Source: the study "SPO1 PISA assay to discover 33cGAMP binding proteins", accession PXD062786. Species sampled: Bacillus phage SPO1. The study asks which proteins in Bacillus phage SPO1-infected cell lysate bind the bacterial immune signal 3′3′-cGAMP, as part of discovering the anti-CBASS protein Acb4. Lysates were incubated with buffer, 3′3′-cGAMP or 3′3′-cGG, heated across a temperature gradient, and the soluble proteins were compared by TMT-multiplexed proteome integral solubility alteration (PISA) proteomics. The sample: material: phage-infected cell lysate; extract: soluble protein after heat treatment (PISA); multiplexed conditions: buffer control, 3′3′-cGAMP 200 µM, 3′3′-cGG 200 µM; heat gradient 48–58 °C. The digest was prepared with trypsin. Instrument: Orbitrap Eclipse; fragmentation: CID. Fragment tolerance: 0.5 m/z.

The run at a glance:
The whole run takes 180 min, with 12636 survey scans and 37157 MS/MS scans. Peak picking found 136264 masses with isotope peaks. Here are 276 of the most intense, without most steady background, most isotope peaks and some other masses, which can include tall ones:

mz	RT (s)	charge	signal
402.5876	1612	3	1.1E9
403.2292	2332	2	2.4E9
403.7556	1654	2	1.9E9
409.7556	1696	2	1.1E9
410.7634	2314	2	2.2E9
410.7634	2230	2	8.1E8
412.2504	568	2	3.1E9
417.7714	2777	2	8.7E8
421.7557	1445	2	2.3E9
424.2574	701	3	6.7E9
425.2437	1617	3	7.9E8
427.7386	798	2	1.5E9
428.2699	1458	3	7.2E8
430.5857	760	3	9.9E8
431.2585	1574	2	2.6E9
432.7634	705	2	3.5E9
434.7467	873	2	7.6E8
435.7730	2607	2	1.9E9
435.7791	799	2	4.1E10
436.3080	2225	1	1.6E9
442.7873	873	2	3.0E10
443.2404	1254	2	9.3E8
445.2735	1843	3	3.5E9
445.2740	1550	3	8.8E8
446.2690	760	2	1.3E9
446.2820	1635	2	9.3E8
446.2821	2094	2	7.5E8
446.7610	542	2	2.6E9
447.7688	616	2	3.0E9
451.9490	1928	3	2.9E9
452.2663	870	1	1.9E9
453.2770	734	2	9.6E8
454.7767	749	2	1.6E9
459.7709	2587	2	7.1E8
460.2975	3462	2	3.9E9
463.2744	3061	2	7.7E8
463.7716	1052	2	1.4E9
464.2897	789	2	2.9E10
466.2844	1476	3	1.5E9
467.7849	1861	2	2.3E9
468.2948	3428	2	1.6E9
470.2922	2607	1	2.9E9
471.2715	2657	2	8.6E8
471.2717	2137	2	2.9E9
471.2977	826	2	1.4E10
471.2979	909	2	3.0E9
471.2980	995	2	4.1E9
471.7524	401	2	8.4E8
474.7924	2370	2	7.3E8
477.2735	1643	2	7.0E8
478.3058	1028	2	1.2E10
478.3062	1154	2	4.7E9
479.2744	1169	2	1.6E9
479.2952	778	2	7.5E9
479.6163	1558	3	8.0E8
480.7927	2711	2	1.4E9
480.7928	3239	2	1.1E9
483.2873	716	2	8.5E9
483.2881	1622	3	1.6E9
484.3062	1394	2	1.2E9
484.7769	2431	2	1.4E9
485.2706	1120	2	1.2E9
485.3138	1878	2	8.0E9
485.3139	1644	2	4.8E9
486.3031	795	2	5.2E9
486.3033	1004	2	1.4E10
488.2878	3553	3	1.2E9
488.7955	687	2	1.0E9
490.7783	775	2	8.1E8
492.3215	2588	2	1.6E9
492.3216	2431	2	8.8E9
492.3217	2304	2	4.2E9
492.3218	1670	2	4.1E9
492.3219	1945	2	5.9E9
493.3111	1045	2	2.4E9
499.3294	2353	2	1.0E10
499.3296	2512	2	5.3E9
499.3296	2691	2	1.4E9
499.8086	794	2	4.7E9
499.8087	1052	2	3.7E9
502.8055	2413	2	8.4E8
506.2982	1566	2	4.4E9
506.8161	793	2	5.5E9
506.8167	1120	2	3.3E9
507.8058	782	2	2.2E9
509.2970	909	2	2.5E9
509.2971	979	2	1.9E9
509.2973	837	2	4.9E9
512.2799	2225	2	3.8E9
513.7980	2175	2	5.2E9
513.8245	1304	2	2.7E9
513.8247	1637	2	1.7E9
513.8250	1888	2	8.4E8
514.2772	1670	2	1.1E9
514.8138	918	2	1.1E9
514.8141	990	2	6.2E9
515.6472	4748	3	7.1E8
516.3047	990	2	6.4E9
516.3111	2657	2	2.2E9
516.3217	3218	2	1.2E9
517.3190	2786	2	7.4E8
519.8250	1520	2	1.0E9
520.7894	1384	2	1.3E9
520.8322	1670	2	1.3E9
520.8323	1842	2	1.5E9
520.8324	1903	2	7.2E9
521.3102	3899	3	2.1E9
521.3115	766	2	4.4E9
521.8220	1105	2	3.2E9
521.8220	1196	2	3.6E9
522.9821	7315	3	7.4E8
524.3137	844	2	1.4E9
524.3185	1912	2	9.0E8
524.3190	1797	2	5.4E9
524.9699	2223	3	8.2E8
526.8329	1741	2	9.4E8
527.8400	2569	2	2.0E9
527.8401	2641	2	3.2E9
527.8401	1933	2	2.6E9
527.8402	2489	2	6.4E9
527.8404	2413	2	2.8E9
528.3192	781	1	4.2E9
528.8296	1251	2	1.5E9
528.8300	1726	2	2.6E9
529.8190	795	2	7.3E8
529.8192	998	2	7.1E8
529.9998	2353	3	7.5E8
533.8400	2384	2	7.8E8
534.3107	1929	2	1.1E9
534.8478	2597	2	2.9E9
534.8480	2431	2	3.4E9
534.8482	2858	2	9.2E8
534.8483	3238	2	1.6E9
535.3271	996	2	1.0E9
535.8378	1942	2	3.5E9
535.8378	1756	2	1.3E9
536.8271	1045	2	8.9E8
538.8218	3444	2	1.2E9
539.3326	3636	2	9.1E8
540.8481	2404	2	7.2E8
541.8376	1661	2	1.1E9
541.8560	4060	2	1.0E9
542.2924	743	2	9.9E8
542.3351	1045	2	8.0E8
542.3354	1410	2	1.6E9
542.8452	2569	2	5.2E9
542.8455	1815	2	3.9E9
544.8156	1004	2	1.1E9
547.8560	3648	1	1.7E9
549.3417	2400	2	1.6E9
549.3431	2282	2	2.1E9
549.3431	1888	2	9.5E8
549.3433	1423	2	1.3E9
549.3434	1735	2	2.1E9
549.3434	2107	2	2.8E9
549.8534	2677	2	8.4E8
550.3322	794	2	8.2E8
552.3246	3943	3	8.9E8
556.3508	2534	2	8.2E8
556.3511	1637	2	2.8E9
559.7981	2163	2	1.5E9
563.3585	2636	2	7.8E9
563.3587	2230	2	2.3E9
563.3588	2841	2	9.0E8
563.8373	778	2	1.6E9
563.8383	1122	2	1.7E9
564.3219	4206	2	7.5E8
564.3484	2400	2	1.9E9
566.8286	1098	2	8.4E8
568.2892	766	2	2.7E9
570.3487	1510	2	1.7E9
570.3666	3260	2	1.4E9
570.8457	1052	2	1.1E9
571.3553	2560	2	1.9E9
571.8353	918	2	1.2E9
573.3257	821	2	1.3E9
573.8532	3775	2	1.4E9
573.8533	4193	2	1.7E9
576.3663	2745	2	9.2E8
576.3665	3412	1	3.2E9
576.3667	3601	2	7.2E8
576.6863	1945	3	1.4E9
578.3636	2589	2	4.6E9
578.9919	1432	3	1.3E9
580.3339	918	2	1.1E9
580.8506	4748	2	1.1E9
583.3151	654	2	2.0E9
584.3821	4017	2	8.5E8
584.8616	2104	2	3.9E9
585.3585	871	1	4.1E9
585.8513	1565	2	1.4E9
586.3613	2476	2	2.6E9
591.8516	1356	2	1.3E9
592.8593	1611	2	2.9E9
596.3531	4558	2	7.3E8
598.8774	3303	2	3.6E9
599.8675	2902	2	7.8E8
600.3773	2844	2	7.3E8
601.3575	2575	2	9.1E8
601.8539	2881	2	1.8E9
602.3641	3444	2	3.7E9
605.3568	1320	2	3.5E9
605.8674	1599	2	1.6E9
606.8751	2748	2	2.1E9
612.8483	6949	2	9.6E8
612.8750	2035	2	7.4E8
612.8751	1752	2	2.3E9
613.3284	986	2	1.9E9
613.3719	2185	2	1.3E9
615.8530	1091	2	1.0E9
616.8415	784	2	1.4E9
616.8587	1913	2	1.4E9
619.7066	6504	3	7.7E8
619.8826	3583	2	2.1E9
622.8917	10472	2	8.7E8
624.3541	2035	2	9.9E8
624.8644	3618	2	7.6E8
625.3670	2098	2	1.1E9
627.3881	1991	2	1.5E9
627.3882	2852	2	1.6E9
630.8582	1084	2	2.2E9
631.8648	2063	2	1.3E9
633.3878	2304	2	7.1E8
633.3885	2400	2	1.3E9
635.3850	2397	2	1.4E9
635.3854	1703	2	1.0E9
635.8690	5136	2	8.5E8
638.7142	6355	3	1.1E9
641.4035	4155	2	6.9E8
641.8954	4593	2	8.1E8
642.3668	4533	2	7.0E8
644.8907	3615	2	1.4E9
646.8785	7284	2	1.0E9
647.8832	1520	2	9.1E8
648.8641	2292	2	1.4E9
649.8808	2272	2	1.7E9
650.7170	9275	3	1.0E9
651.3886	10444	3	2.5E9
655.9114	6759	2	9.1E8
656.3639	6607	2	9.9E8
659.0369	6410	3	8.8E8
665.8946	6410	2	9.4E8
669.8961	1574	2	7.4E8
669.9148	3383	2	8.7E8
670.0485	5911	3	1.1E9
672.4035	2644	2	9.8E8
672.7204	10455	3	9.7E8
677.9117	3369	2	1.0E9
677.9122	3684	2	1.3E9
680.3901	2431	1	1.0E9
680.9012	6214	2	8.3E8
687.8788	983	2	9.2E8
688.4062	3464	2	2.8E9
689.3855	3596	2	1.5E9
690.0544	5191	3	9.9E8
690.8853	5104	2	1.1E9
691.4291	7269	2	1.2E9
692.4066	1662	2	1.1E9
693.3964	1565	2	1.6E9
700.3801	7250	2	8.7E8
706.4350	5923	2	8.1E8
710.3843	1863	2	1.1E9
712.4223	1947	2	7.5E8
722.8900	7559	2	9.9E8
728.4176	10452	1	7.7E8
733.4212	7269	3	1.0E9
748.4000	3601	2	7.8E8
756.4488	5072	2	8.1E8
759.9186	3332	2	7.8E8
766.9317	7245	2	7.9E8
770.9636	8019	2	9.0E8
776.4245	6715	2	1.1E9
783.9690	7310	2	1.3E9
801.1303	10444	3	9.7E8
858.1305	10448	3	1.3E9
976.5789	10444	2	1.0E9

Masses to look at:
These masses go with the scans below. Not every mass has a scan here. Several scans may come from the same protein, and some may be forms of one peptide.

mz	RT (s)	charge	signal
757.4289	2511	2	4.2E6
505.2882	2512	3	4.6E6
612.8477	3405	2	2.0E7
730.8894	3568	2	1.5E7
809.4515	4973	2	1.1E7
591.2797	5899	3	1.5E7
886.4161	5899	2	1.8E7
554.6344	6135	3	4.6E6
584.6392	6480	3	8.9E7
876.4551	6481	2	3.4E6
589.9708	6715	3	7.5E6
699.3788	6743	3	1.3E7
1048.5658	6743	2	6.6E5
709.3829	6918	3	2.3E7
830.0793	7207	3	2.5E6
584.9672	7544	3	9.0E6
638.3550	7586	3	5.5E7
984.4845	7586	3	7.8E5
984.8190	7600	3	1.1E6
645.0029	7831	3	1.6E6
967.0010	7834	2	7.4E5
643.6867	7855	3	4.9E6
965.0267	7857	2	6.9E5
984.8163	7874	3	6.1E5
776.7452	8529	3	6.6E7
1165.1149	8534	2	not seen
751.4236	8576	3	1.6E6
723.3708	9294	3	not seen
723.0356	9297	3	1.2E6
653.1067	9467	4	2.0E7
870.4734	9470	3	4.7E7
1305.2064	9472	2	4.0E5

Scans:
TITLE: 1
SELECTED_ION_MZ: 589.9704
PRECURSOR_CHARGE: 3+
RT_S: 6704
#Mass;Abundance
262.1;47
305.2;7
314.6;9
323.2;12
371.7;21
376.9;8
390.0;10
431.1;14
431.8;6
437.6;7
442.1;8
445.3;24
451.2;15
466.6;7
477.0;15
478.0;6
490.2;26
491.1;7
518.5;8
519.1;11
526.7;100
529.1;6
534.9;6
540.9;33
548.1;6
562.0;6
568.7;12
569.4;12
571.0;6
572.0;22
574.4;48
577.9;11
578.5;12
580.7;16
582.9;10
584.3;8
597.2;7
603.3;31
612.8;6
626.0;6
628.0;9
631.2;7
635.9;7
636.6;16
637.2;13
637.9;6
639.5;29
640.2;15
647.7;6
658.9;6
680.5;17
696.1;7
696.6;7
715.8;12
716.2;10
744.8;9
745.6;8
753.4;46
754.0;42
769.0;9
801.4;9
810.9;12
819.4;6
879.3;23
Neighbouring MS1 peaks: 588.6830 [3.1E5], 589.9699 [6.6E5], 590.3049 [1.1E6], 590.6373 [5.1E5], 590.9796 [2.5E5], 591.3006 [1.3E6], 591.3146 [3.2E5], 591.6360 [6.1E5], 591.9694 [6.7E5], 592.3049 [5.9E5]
Annotated peaks:
262.1: y_2
490.2: y_4
603.3: y_5
716.2: y_6
879.3: y_7
571.0: y_9++
442.1: b_1
314.6: b_3++
371.7: b_4++
445.3: b_5++
526.7: b_6++
640.2: b_8++
696.6: b_9++
754.0: b_10++
574.4: b_7-H2O++
744.8: b_10-H2O++
491.1: y_4 iso1
Proposed sequence: (tmtpro)-HGENFM(diox)ILLDSR - 90%

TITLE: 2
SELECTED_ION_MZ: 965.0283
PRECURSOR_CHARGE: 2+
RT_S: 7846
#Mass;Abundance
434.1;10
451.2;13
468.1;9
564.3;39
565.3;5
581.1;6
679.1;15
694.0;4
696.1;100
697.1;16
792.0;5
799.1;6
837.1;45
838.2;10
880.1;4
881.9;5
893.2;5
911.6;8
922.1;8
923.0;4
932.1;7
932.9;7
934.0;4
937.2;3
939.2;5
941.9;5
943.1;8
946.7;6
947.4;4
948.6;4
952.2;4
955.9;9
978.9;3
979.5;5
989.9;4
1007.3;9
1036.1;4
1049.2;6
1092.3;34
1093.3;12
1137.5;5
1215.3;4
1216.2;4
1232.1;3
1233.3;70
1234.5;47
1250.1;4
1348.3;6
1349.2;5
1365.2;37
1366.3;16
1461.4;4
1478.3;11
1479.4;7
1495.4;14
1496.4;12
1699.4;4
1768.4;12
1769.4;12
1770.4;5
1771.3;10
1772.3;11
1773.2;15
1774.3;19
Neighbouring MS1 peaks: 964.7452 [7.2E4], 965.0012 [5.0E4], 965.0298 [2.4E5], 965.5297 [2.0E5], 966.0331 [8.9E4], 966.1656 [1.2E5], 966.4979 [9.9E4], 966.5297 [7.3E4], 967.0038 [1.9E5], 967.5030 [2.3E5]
Annotated peaks:
451.2: y_1
564.3: y_2
679.1: y_3
893.2: y_5
1007.3: y_6
1233.3: y_8
468.1: b_1
581.1: b_2
696.1: b_3
922.1: b_5
1036.1: b_6
1365.2: b_9
1478.3: b_10
434.1: y_1-NH3
1215.3: y_8-H2O
955.9: prec-H2O++
565.3: y_2 iso1
697.1: b_3 iso1
923.0: b_5 iso1
1234.5: y_8 iso1
1366.3: b_9 iso1
1479.4: b_10 iso1
Proposed sequence: (tmtpro)-M(diox)IDPENTIDLK(tmtpro) - 90%

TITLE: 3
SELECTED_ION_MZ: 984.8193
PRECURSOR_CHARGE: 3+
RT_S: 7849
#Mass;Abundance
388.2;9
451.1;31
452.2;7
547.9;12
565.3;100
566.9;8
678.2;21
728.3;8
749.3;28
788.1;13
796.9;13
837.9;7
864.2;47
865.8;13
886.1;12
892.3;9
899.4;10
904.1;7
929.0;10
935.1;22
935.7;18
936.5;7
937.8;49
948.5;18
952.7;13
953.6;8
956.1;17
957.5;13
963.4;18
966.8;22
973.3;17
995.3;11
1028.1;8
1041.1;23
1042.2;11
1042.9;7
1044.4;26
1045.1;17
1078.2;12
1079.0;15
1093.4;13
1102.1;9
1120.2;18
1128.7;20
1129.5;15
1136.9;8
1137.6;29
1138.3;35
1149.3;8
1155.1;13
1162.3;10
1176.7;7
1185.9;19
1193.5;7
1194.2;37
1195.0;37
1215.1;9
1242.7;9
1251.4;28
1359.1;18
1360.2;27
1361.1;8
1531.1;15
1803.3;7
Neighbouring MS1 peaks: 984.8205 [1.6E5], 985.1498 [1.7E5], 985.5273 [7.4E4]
Annotated peaks:
451.1: y_1
565.3: y_2
678.2: y_3
749.3: y_4
864.2: y_5
963.4: y_6
796.9: y_13++
899.4: y_15++
956.1: y_16++
1120.2: y_20++
1193.5: y_21++
837.9: b_14++
937.8: b_16++
995.3: b_17++
1044.4: b_18++
1102.1: b_19++
1137.6: b_20++
1194.2: b_21++
1251.4: b_22++
1138.3: b_8-NH3
452.2: y_1 iso1
Proposed sequence: (tmtpro)-M(ox)NFGN(deam)GVNGFGNGSQADVDALNK(tmtpro) isolated at M+1 - 55% / (tmtpro)-M(ox)NFGNGVN(deam)GFGNGSQADVDALNK(tmtpro) isolated at M+1 - 15% / (tmtpro)-M(ox)NFGNGVNGFGN(deam)GSQADVDALNK(tmtpro) isolated at M+1 - 10% / (tmtpro)-M(ox)N(deam)FGNGVNGFGNGSQADVDALNK(tmtpro) isolated at M+1 - 5%

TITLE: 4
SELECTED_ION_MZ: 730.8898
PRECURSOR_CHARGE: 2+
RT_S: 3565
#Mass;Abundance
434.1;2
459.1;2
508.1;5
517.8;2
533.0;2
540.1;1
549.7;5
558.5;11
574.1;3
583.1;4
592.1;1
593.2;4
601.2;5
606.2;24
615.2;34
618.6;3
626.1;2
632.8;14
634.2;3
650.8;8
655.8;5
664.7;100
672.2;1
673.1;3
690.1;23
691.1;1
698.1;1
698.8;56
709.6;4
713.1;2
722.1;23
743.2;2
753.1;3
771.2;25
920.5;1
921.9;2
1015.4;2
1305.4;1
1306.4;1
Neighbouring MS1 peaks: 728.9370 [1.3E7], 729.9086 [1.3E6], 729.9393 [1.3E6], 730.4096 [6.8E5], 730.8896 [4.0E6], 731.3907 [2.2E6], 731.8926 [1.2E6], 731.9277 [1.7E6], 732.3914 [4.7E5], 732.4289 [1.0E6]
Annotated peaks:
593.2: y_5
690.1: y_6
434.1: b_1
533.0: b_2
634.2: b_3
771.2: b_4
1015.4: b_6
508.1: b_6++
558.5: b_7++
615.2: b_8++
664.7: b_9++
673.1: y_6-NH3
753.1: b_4-H2O
606.2: a_3
743.2: a_4
691.1: y_6 iso1
Proposed sequence: (tmtpro)-EVTHPM(ox)TLVN - 99%

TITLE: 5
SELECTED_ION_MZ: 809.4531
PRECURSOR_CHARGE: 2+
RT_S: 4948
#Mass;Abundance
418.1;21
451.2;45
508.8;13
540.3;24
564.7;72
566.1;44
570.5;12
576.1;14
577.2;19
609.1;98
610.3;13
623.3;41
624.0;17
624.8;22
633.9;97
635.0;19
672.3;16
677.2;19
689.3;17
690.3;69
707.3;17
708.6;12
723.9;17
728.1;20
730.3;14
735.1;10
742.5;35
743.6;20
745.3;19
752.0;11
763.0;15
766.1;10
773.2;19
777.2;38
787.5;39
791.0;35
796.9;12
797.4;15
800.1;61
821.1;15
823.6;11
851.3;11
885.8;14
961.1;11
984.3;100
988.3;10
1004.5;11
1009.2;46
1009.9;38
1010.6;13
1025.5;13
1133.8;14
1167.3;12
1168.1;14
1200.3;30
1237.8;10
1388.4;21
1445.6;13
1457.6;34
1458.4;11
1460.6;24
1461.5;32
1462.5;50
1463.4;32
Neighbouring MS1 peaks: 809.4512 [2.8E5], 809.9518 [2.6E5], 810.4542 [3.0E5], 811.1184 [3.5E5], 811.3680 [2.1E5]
Annotated peaks:
451.2: y_1
609.1: y_3
821.1: y_5
984.3: y_6
1200.3: y_8
418.1: b_1
633.9: b_3
797.4: b_4
1009.2: b_6
1167.3: b_8
800.1: prec-H2O++
610.3: y_3 iso1
635.0: b_3 iso1
Proposed sequence: (tmtpro)-LTDYPDGTK(tmtpro) - 25%

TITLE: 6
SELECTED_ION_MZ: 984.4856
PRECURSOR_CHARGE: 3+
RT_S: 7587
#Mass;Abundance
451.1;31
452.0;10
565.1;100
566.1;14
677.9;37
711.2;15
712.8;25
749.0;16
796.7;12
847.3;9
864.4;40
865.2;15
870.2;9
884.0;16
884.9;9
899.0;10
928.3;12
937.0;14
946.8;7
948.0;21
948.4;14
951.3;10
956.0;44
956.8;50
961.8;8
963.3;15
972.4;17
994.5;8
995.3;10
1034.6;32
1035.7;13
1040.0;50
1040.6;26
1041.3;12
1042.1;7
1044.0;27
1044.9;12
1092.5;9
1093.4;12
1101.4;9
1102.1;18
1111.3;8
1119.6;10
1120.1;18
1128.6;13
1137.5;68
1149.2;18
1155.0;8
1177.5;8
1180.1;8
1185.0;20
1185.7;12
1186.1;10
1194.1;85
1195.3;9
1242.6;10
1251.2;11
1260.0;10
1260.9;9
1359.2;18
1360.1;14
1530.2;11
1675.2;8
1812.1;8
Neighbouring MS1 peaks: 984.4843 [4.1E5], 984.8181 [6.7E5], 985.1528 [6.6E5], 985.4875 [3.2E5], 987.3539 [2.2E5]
Annotated peaks:
451.1: y_1
565.1: y_2
749.0: y_4
864.4: y_5
963.3: y_6
1149.2: y_8
711.2: y_11++
796.7: y_13++
870.2: y_14++
899.0: y_15++
956.0: y_16++
1119.6: y_20++
1041.3: b_7
1359.2: b_10
995.3: b_17++
1102.1: b_19++
1137.5: b_20++
1194.1: b_21++
1251.2: b_22++
946.8: y_16-H2O++
928.3: b_16-H2O++
1185.0: b_21-H2O++
566.1: y_2 iso1
865.2: y_5 iso1
1042.1: b_7 iso1
1360.1: b_10 iso1
Proposed sequence: (tmtpro)-M(ox)N(deam)FGNGVNGFGNGSQADVDALNK(tmtpro) - 30% / (tmtpro)-M(ox)NFGN(deam)GVNGFGNGSQADVDALNK(tmtpro) - 30% / (tmtpro)-M(ox)NFGNGVN(deam)GFGNGSQADVDALNK(tmtpro) - 25% / (tmtpro)-M(ox)NFGNGVNGFGN(deam)GSQADVDALNK(tmtpro) - 5%
These differ only in where the modification sits.

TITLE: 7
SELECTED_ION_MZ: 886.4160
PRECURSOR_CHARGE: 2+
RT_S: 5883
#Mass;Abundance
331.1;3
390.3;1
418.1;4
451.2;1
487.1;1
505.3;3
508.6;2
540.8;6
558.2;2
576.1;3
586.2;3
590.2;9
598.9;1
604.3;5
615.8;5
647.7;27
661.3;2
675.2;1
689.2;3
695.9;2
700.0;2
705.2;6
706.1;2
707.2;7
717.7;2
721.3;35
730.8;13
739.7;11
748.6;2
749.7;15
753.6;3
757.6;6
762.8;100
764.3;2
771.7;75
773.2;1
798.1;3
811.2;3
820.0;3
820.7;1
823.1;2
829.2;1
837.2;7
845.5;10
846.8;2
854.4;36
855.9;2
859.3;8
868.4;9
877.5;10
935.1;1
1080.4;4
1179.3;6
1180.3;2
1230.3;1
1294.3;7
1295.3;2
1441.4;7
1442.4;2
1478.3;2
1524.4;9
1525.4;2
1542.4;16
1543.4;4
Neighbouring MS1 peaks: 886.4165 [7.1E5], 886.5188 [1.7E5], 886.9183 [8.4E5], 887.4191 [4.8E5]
Annotated peaks:
837.2: b_4
1080.4: b_7
1179.3: b_8
590.2: b_8++
1294.3: b_9
647.7: b_9++
1441.4: b_10
721.3: b_10++
1542.4: b_11
771.7: b_11++
576.1: y_5-NH3
1524.4: b_11-H2O
762.8: b_11-H2O++
877.5: prec-H2O++
1180.3: b_8 iso1
1295.3: b_9 iso1
1442.4: b_10 iso1
1525.4: b_11-H2O iso1
1543.4: b_11 iso1
Proposed sequence: (tmtpro)-FM(ox)THGGEVDFTPN - 99%

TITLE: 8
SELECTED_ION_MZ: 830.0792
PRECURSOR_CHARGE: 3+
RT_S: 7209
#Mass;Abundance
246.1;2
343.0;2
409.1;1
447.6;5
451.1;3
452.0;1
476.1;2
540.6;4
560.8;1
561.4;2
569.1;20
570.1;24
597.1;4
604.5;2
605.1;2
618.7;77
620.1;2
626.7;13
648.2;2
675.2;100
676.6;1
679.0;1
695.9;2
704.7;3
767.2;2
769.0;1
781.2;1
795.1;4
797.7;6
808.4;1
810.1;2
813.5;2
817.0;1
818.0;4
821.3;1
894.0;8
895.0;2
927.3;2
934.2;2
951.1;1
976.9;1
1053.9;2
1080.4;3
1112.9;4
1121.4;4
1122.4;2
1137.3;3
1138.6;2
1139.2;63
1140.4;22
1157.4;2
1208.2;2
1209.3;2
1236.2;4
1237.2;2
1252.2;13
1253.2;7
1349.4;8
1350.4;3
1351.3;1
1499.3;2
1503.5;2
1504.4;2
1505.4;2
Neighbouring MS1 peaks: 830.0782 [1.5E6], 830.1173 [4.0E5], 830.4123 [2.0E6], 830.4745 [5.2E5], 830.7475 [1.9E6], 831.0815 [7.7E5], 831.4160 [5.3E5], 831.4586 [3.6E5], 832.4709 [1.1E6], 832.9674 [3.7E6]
Annotated peaks:
597.1: y_5
1139.2: y_10
570.1: y_10++
1252.2: y_11
626.7: y_11++
704.7: y_13++
797.7: y_15++
795.1: b_5
1080.4: b_8
1137.3: b_9
569.1: b_9++
1236.2: b_10
618.7: b_10++
1349.4: b_11
675.2: b_11++
1112.9: b_19-H2O++
767.2: a_5
1140.4: y_10 iso1
1237.2: b_10 iso1
1253.2: y_11 iso1
1350.4: b_11 iso1
Proposed sequence: (tmtpro)-SQGAFVGEGVLPDTNDSTYAR - 99%

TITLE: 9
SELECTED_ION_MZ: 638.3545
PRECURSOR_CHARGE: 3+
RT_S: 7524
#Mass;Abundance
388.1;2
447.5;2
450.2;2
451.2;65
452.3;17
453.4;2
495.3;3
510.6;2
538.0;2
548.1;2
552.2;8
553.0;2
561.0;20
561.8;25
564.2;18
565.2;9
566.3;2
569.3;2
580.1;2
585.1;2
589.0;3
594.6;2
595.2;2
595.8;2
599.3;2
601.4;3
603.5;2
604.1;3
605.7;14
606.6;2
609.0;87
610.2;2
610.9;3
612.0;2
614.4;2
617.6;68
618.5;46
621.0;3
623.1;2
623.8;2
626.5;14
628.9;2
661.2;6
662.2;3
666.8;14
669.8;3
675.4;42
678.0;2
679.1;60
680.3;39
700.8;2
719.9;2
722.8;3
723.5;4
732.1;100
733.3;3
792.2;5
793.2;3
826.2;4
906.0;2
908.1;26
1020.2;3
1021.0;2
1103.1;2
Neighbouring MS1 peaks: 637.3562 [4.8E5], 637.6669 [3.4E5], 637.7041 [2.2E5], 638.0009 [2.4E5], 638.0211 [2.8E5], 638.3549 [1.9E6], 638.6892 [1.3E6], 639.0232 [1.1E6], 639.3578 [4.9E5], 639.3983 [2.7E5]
Against scan 2, this peptide measures about 16.00 Da lighter. Recurring here: that scan's y_1, y_2 and y_3.
Annotated peaks:
451.2: y_1
564.2: y_2
679.1: y_3
561.0: b_7++
732.1: b_10++
609.0: b_8-H2O++
617.6: b_8++ or y_8++
Proposed sequence: (tmtpro)-M(ox)IDPENTIDLK(tmtpro) - 99%

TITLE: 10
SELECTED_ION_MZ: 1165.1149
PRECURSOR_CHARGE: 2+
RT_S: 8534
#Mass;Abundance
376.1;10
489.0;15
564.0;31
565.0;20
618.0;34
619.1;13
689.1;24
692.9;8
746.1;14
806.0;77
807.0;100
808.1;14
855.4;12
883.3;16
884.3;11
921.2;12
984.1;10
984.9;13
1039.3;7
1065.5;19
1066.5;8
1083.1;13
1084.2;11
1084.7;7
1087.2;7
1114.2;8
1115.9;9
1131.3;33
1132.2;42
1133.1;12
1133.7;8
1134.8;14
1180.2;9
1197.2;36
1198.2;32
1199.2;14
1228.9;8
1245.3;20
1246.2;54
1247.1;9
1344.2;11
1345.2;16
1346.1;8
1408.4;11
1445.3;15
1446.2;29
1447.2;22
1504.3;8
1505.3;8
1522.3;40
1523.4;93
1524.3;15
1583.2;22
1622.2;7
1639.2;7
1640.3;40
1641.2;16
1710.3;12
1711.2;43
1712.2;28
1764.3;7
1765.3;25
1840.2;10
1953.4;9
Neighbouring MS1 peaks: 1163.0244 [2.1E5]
Annotated peaks:
564.0: y_6
692.9: y_7
806.0: y_8
921.2: y_9
1131.3: y_11
1245.3: y_12
1344.2: y_13
1445.3: y_14
376.1: b_1
489.0: b_2
618.0: b_3
689.1: b_4
746.1: b_5
883.3: b_6
984.1: b_7
1083.1: b_8
1197.2: b_9
1522.3: b_12
1065.5: b_8-H2O
855.4: a_6
619.1: b_3 iso1
884.3: b_6 iso1
1066.5: b_8-H2O iso1
1198.2: b_9 iso1
Proposed sequence: (tmtpro)-ALEAGHTVNPLDLEGGGAFR isolated at M+1 - 99%

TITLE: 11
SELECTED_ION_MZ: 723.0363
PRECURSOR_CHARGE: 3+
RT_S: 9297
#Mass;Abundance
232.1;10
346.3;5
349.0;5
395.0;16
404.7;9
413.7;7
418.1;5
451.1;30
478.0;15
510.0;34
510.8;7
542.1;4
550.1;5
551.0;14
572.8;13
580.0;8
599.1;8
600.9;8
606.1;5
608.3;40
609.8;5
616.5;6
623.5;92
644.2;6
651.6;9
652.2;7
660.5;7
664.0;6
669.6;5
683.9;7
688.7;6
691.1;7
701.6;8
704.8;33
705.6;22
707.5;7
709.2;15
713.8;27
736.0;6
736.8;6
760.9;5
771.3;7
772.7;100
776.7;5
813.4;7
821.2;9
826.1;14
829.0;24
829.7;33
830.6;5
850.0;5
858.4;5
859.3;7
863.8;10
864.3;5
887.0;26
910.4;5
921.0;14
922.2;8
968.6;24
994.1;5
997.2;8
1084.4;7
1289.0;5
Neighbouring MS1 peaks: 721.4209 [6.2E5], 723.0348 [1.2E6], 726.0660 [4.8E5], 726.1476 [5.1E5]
Annotated peaks:
232.1: y_2
395.0: y_3
510.0: y_4
736.0: y_6
864.3: y_7
1084.4: y_9
771.3: y_13++
826.1: b_5
652.2: b_9++
772.7: b_11++
829.7: b_12++
887.0: b_13++
968.6: b_14++
997.2: b_15++
606.1: y_5-NH3
608.3: b_3-H2O
709.2: b_4-H2O
623.5: b_8++ or y_5
Proposed sequence: (tmtpro)-AYSTVEQYGQLLDYGR - 99%

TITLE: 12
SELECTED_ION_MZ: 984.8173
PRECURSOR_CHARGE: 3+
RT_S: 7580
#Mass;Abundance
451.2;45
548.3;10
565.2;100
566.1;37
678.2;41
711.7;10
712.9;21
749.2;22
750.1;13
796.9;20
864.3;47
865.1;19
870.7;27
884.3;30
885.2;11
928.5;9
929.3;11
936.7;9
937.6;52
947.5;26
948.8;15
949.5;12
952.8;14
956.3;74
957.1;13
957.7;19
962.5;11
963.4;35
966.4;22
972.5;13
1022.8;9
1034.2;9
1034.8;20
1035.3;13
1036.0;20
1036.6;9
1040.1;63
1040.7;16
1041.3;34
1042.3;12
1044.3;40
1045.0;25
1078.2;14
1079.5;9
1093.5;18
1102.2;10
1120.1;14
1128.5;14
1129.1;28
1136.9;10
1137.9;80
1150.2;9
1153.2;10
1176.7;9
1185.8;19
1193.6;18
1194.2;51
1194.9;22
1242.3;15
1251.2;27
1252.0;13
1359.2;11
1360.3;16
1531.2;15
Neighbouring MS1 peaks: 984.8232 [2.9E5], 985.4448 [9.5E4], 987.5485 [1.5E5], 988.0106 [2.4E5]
Annotated peaks:
451.2: y_1
565.2: y_2
678.2: y_3
749.2: y_4
864.3: y_5
963.4: y_6
1078.2: y_7
711.7: y_11++
796.9: y_13++
870.7: y_14++
956.3: y_16++
1034.8: y_18++
1120.1: y_20++
1193.6: y_21++
884.3: b_5
1040.1: b_7
937.6: b_16++
1044.3: b_18++
1102.2: b_19++
1137.9: b_20++
1194.2: b_21++
1035.3: b_18-H2O++
1128.5: b_20-H2O++
750.1: y_4 iso1
885.2: b_5 iso1
Proposed sequence: (tmtpro)-M(ox)NFGNGVN(deam)GFGNGSQADVDALNK(tmtpro) isolated at M+1 - 40% / (tmtpro)-M(ox)NFGN(deam)GVNGFGNGSQADVDALNK(tmtpro) isolated at M+1 - 30% / (tmtpro)-M(ox)NFGNGVNGFGN(deam)GSQADVDALNK(tmtpro) isolated at M+1 - 15%

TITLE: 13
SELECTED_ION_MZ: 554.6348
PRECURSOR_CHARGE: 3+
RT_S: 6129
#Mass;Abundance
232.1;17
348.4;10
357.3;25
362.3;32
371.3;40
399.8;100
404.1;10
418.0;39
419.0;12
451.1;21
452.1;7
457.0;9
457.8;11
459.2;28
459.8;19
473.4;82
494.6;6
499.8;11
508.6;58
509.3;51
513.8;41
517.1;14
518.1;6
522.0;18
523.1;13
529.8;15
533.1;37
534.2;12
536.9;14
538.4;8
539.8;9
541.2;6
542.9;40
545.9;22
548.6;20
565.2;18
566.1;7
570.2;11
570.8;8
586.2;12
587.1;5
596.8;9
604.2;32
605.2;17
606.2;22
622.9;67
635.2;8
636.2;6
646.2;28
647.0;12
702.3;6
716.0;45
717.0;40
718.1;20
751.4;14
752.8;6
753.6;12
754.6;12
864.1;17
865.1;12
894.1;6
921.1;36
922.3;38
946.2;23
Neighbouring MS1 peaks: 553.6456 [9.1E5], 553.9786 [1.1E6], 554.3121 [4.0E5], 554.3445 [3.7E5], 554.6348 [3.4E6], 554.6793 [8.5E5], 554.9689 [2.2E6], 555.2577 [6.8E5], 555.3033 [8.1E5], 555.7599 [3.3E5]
Annotated peaks:
232.1: y_2
418.0: y_4
533.1: y_5
646.2: y_6
529.8: y_10++
404.1: b_1
517.1: b_2
604.2: b_3
371.3: b_4++
399.8: b_5++
473.4: b_6++
508.6: b_7++
565.2: b_8++
622.9: b_9++
716.0: b_11++
499.8: b_7-H2O++
548.6: prec-H2O+++
419.0: y_4 iso1
518.1: b_2 iso1
534.2: y_5 iso1
647.0: y_6 iso1
Proposed sequence: (tmtpro)-VLSHGFALDGEGR - 99%

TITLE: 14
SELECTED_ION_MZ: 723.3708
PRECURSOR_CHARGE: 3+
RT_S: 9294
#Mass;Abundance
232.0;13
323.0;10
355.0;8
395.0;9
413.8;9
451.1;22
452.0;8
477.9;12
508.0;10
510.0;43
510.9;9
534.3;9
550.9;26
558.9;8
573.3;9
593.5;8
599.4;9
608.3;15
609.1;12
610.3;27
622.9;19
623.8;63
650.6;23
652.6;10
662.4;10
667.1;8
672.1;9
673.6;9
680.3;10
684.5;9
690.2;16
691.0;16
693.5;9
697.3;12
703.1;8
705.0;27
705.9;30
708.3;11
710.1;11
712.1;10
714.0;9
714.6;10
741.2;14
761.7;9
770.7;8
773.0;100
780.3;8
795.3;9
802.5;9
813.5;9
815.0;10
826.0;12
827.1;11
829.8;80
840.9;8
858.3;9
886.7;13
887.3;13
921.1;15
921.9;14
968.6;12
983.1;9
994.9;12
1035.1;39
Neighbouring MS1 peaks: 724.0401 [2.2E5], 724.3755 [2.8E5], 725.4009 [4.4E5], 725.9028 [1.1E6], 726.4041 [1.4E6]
Annotated peaks:
232.0: y_2
395.0: y_3
510.0: y_4
815.0: y_14++
623.8: b_8++
773.0: b_11++
829.8: b_12++
968.6: b_14++
510.9: y_4 iso1
Proposed sequence: (tmtpro)-AYSTVEQYGQLLDYGR isolated at M+1 - 90%

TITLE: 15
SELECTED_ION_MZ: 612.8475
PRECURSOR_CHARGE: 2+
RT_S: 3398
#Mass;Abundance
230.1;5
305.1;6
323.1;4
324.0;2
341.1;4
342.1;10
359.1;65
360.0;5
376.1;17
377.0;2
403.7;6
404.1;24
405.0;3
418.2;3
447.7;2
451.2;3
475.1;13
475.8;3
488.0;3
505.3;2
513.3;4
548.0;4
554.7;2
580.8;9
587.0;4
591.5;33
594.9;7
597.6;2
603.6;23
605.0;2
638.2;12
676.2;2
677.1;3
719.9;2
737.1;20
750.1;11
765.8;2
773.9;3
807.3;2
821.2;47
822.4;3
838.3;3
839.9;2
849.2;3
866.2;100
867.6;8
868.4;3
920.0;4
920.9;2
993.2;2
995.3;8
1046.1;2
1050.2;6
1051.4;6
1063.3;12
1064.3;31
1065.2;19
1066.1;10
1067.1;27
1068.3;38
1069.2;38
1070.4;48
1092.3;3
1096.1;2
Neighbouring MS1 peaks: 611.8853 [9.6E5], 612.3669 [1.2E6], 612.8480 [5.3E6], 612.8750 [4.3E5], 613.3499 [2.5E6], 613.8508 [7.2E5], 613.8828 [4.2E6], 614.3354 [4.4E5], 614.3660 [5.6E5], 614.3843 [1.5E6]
Annotated peaks:
359.1: y_3
488.0: y_4
587.0: y_5
750.1: y_6
821.2: y_7
404.1: b_1
475.1: b_2
638.2: b_3
737.1: b_4
866.2: b_5
342.1: y_3-NH3
376.1: a_1
838.3: a_5
603.6: prec-H2O++
360.0: y_3 iso1
405.0: b_1 iso1
822.4: y_7 iso1
Proposed sequence: (tmtpro)-VAYVEPSR - 99%

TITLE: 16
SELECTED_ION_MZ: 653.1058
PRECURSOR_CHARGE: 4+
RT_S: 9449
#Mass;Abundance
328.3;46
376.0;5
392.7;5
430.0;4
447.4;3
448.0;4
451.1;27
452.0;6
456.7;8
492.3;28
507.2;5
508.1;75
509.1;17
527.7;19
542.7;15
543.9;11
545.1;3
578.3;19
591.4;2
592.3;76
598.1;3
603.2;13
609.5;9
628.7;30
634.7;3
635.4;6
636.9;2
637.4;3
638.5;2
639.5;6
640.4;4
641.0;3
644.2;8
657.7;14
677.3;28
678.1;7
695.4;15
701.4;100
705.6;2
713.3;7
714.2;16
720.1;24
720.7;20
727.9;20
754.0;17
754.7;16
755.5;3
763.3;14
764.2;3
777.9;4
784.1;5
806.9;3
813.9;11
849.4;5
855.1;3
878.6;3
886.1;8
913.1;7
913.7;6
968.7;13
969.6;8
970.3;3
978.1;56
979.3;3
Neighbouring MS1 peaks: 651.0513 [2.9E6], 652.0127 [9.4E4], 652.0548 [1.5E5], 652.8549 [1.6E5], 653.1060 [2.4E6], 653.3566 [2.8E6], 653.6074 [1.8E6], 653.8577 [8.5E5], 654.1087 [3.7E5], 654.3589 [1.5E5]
Annotated peaks:
451.1: y_1
508.1: y_2
328.3: y_3++
578.3: y_8++
657.7: y_10++
714.2: y_11++
813.9: y_13++
849.4: y_14++
592.3: b_10++
677.3: b_12++
727.9: b_13++
763.3: b_14++
978.1: b_18++
637.4: y_3-H2O
452.0: y_1 iso1
509.1: y_2 iso1
Proposed sequence: (tmtpro)-APAPGTLAAEIGTANDAEFGK(tmtpro) - 99%

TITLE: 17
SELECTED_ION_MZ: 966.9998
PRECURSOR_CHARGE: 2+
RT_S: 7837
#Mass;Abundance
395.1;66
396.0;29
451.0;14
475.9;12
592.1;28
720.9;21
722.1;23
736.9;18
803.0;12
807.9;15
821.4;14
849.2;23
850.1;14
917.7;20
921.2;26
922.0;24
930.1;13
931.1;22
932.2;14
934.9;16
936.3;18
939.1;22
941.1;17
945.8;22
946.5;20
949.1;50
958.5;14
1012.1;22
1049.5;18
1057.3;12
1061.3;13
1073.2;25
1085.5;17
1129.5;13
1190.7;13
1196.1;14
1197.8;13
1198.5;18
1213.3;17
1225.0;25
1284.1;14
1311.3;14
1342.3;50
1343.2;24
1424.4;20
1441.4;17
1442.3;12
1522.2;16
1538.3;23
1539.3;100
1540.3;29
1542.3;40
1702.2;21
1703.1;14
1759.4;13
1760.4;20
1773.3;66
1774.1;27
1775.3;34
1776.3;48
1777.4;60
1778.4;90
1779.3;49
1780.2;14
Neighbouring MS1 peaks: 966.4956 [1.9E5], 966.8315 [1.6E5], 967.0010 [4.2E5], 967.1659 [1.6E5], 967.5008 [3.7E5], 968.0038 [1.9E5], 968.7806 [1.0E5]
Annotated peaks:
395.1: y_3
921.2: y_8
592.1: b_3
849.2: b_5
1012.1: b_6
720.9: b_4 or y_12++
850.1: b_5 iso1
Proposed sequence: (tmtpro)-STVEQYGQLLDYGR - 95%

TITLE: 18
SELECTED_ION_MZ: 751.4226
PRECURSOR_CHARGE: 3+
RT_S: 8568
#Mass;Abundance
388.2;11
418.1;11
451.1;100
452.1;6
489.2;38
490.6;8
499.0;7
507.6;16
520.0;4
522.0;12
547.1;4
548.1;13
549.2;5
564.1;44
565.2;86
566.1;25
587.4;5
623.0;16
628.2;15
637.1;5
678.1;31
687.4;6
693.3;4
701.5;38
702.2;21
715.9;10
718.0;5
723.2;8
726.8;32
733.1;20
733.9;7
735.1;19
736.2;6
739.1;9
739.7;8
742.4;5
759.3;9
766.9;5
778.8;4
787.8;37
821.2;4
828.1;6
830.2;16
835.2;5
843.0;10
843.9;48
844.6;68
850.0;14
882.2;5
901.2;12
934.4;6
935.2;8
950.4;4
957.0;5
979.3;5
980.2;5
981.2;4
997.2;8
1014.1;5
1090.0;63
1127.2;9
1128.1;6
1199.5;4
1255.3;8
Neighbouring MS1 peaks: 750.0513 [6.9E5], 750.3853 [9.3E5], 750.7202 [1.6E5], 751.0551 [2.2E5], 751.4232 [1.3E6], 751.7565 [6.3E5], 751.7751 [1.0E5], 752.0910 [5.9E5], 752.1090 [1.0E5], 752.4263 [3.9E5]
Annotated peaks:
451.1: y_1
565.2: y_2
418.1: b_1
489.2: b_2
507.6: b_8++
564.1: b_9++
628.2: b_10++
701.5: b_11++
759.3: b_12++
787.8: b_13++
844.6: b_14++
901.2: b_15++
547.1: y_2-H2O
778.8: b_13-H2O++
452.1: y_1 iso1
566.1: y_2 iso1
Proposed sequence: (tmtpro)-LAPGGQEGLQFDGINK(tmtpro) - 99%

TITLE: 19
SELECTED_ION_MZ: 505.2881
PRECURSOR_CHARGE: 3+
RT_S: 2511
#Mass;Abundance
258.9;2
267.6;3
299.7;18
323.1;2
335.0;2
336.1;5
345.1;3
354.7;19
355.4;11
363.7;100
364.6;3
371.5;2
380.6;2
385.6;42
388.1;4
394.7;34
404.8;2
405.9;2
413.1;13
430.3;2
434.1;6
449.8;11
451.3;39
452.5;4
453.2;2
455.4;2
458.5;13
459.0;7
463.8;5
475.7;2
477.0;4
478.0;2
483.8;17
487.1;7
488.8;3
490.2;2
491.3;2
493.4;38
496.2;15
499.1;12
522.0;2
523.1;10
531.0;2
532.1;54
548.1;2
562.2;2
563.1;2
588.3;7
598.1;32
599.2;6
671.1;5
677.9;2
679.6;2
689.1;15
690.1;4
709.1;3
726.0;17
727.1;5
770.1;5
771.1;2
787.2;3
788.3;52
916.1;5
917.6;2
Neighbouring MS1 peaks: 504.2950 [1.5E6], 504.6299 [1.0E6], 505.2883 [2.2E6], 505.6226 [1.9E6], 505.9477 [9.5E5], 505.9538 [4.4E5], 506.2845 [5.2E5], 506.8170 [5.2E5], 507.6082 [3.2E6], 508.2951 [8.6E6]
Annotated peaks:
451.3: y_1
598.1: y_2
299.7: y_2++
726.0: y_3
363.7: y_3++
413.1: y_4++
463.8: y_5++
459.0: b_2
588.3: b_3
689.1: b_4
345.1: b_4++
788.3: b_5
394.7: b_5++
458.5: b_6++
532.1: b_7++
434.1: y_1-NH3
671.1: b_4-H2O
385.6: b_5-H2O++
449.8: b_6-H2O++
523.1: b_7-H2O++
499.1: prec-H2O+++
599.2: y_2 iso1
690.1: b_4 iso1
727.1: y_3 iso1
Proposed sequence: (tmtpro)-PGETVQM(ox)K(tmtpro) - 99%

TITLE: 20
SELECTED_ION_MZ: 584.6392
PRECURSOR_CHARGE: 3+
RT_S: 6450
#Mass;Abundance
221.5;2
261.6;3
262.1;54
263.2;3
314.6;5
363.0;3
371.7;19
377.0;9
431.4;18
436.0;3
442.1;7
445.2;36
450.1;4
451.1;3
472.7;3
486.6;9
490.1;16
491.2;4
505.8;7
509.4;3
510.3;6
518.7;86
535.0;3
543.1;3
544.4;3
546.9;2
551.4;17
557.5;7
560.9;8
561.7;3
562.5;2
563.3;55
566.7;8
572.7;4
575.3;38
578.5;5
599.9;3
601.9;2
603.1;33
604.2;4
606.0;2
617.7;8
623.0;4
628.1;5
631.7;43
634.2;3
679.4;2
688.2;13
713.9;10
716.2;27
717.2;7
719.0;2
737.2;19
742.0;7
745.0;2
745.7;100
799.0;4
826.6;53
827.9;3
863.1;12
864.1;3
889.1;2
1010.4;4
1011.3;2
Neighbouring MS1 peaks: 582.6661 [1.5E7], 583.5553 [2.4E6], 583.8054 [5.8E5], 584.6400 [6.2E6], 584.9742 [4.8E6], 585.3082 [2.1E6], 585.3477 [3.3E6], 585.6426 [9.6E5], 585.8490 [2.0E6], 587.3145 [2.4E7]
Relative to scan 1, this peptide measures about 15.99 Da lighter. Recurring here: scan 1's b_1, b_4++, b_5++, y_2, y_4, y_5 and y_6. Shifted by that mass, divided by the ion's charge: scan 1's b_6++ to 518.7, b_8++ to 631.7, b_9++ to 688.2, b_10++ to 745.7, y_7 to 863.1.
Annotated peaks:
262.1: y_2
377.0: y_3
490.1: y_4
603.1: y_5
716.2: y_6
863.1: y_7
1010.4: y_8
505.8: y_8++
442.1: b_1
628.1: b_3
371.7: b_4++
445.2: b_5++
518.7: b_6++
575.3: b_7++
631.7: b_8++
688.2: b_9++
745.7: b_10++
737.2: b_10-NH3++ or b_10-H2O++
491.2: y_4 iso1
604.2: y_5 iso1
717.2: y_6 iso1
864.1: y_7 iso1
1011.3: y_8 iso1
Proposed sequence: (tmtpro)-HGENFM(ox)ILLDSR - 99%

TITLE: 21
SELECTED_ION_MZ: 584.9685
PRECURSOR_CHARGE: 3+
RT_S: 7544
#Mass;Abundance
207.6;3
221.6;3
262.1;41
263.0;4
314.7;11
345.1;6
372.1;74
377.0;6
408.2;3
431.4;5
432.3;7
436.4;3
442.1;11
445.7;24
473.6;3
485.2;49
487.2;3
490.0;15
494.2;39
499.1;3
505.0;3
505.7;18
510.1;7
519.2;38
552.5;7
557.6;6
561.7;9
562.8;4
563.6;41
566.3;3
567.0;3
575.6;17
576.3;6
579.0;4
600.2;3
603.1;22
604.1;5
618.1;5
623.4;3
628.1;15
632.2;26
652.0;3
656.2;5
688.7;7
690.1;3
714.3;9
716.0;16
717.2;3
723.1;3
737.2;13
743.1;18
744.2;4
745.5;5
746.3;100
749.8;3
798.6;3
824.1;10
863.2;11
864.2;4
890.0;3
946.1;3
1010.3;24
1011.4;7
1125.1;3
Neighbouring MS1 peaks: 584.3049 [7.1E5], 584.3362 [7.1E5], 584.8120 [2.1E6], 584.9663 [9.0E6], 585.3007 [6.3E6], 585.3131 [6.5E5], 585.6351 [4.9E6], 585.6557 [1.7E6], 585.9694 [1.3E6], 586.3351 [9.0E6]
Against scan 20, the neutral mass is about 0.99 Da heavier. The peaks in common include scan 20's b_9++, y_2, y_3, y_4, y_5, y_7, y_8 and y_8++.
Annotated peaks:
262.1: y_2
377.0: y_3
490.0: y_4
603.1: y_5
863.2: y_7
1010.3: y_8
505.7: y_8++
563.6: y_9++
656.2: y_11++
442.1: b_1
499.1: b_2
628.1: b_3
314.7: b_3++
743.1: b_4
372.1: b_4++
445.7: b_5++
519.2: b_6++
575.6: b_7++
632.2: b_8++
688.7: b_9++
746.3: b_10++
737.2: b_10-H2O++
604.1: y_5 iso1
744.2: b_4 iso1
864.2: y_7 iso1
1011.4: y_8 iso1
Proposed sequence: (tmtpro)-HGEN(deam)FM(ox)ILLDSR - 99%

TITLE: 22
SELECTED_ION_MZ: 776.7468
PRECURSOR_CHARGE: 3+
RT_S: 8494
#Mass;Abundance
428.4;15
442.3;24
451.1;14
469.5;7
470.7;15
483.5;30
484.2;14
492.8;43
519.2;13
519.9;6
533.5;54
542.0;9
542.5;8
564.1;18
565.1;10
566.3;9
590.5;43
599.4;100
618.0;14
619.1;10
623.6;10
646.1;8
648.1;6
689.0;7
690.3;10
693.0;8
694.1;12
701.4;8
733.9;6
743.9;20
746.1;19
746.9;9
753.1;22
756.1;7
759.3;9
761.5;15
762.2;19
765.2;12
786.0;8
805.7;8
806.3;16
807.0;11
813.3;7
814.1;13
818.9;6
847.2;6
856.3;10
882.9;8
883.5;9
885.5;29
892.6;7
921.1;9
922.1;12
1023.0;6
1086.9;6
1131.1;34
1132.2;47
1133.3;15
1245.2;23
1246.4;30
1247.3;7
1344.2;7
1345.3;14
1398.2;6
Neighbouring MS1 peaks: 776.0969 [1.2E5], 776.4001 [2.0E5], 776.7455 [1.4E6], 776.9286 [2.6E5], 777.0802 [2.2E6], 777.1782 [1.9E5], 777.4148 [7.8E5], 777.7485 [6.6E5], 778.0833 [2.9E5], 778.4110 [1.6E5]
Annotated peaks:
564.1: y_6
693.0: y_7
806.3: y_8
921.1: y_9
1131.1: y_11
1245.2: y_12
623.6: y_12++
1344.2: y_13
856.3: y_17++
618.0: b_3
689.0: b_4
746.1: b_5
442.3: b_6++
492.8: b_7++
542.0: b_8++
599.4: b_9++
648.1: b_10++
762.2: b_12++
882.9: b_14++
746.9: b_5 iso1
Proposed sequence: (tmtpro)-ALEAGHTVNPLDLEGGGAFR - 99%

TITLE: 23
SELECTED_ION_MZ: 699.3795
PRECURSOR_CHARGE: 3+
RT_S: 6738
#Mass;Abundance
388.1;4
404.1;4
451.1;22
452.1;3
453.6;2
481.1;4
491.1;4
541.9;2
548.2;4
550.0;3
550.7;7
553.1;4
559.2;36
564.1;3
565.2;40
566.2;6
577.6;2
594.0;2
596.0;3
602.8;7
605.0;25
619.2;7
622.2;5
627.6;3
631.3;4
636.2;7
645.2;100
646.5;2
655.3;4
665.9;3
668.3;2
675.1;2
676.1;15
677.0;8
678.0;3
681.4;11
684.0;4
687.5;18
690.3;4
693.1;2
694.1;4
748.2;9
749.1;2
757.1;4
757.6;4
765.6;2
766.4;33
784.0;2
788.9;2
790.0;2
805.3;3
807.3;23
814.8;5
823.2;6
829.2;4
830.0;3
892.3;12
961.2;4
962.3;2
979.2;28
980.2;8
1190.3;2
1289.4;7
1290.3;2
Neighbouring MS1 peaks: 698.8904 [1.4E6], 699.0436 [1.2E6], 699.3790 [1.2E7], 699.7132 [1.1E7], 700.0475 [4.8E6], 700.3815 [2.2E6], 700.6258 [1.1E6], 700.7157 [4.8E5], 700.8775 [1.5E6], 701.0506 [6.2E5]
Annotated peaks:
451.1: y_1
565.2: y_2
807.3: y_4
404.1: y_4++
453.6: y_5++
559.2: y_7++
602.8: y_8++
491.1: b_1
619.2: b_2
748.2: b_3
805.3: b_4
892.3: b_5
979.2: b_6
1190.3: b_8
1289.4: b_9
645.2: b_9++
766.4: b_11++
548.2: y_2-NH3
481.1: b_6-H2O++
636.2: b_9-H2O++
452.1: y_1 iso1
566.2: y_2 iso1
749.1: b_3 iso1
980.2: b_6 iso1
1290.3: b_9 iso1
Proposed sequence: (tmtpro)-WQEGSSPNVLENK(tmtpro) - 99%

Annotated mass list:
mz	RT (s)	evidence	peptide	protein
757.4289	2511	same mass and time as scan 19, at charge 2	(tmtpro)-PGETVQM(ox)K(tmtpro)	-
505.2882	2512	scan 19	(tmtpro)-PGETVQM(ox)K(tmtpro)	-
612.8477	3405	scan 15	(tmtpro)-VAYVEPSR	-
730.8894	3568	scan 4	(tmtpro)-EVTHPM(ox)TLVN	Gp6.1 (B6V2N7)
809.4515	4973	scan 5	(tmtpro)-LTDYPDGTK(tmtpro) (only a guess)	-
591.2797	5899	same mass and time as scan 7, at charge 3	(tmtpro)-FM(ox)THGGEVDFTPN	Gp6.1 (B6V2N7)
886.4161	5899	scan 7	(tmtpro)-FM(ox)THGGEVDFTPN	Gp6.1 (B6V2N7)
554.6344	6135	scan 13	(tmtpro)-VLSHGFALDGEGR	-
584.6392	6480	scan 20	(tmtpro)-HGENFM(ox)ILLDSR	-
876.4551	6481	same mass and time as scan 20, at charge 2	(tmtpro)-HGENFM(ox)ILLDSR	-
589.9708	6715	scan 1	(tmtpro)-HGENFM(diox)ILLDSR	-
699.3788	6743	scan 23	(tmtpro)-WQEGSSPNVLENK(tmtpro)	-
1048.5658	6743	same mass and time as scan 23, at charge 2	(tmtpro)-WQEGSSPNVLENK(tmtpro)	-
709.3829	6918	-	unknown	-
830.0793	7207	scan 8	(tmtpro)-SQGAFVGEGVLPDTNDSTYAR	Gp6.1 (B6V2N7)
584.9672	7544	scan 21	(tmtpro)-HGEN(deam)FM(ox)ILLDSR	-
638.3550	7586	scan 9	(tmtpro)-M(ox)IDPENTIDLK(tmtpro)	Gp6.1 (B6V2N7)
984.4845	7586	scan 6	(tmtpro)-M(ox)N(deam)FGNGVNGFGNGSQADVDALNK(tmtpro) (site uncertain)	Gp6.1 (B6V2N7)
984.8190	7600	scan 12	(tmtpro)-M(ox)NFGNGVN(deam)GFGNGSQADVDALNK(tmtpro) isolated at M+1 (uncertain)	Gp6.1 (B6V2N7)
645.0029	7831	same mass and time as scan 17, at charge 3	(tmtpro)-STVEQYGQLLDYGR	Gp6.1 (B6V2N7)
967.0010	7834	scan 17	(tmtpro)-STVEQYGQLLDYGR	Gp6.1 (B6V2N7)
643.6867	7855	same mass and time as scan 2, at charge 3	(tmtpro)-M(diox)IDPENTIDLK(tmtpro)	Gp6.1 (B6V2N7)
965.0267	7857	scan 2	(tmtpro)-M(diox)IDPENTIDLK(tmtpro)	Gp6.1 (B6V2N7)
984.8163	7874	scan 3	(tmtpro)-M(ox)NFGN(deam)GVNGFGNGSQADVDALNK(tmtpro) isolated at M+1 (uncertain)	Gp6.1 (B6V2N7)
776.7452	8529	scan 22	(tmtpro)-ALEAGHTVNPLDLEGGGAFR	Gp6.1 (B6V2N7)
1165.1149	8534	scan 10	(tmtpro)-ALEAGHTVNPLDLEGGGAFR isolated at M+1	Gp6.1 (B6V2N7)
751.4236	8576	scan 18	(tmtpro)-LAPGGQEGLQFDGINK(tmtpro)	Gp6.1 (B6V2N7)
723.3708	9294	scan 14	(tmtpro)-AYSTVEQYGQLLDYGR isolated at M+1	Gp6.1 (B6V2N7)
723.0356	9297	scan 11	(tmtpro)-AYSTVEQYGQLLDYGR	Gp6.1 (B6V2N7)
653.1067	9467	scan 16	(tmtpro)-APAPGTLAAEIGTANDAEFGK(tmtpro)	Gp6.1 (B6V2N7)
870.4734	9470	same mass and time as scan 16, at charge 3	(tmtpro)-APAPGTLAAEIGTANDAEFGK(tmtpro)	Gp6.1 (B6V2N7)
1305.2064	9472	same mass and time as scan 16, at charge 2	(tmtpro)-APAPGTLAAEIGTANDAEFGK(tmtpro)	Gp6.1 (B6V2N7)

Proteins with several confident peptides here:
- Scans 2, 3, 4, 6, 7, 8, 9, 10, 11, 12, 14, 16, 17, 18 and 22: 10 peptides of Gp6.1 (6.1, B6V2N7). These scans cover residues 1-43, 72-108, 121-130, 163-189, 252-264 and 282-302 of its 468 residues.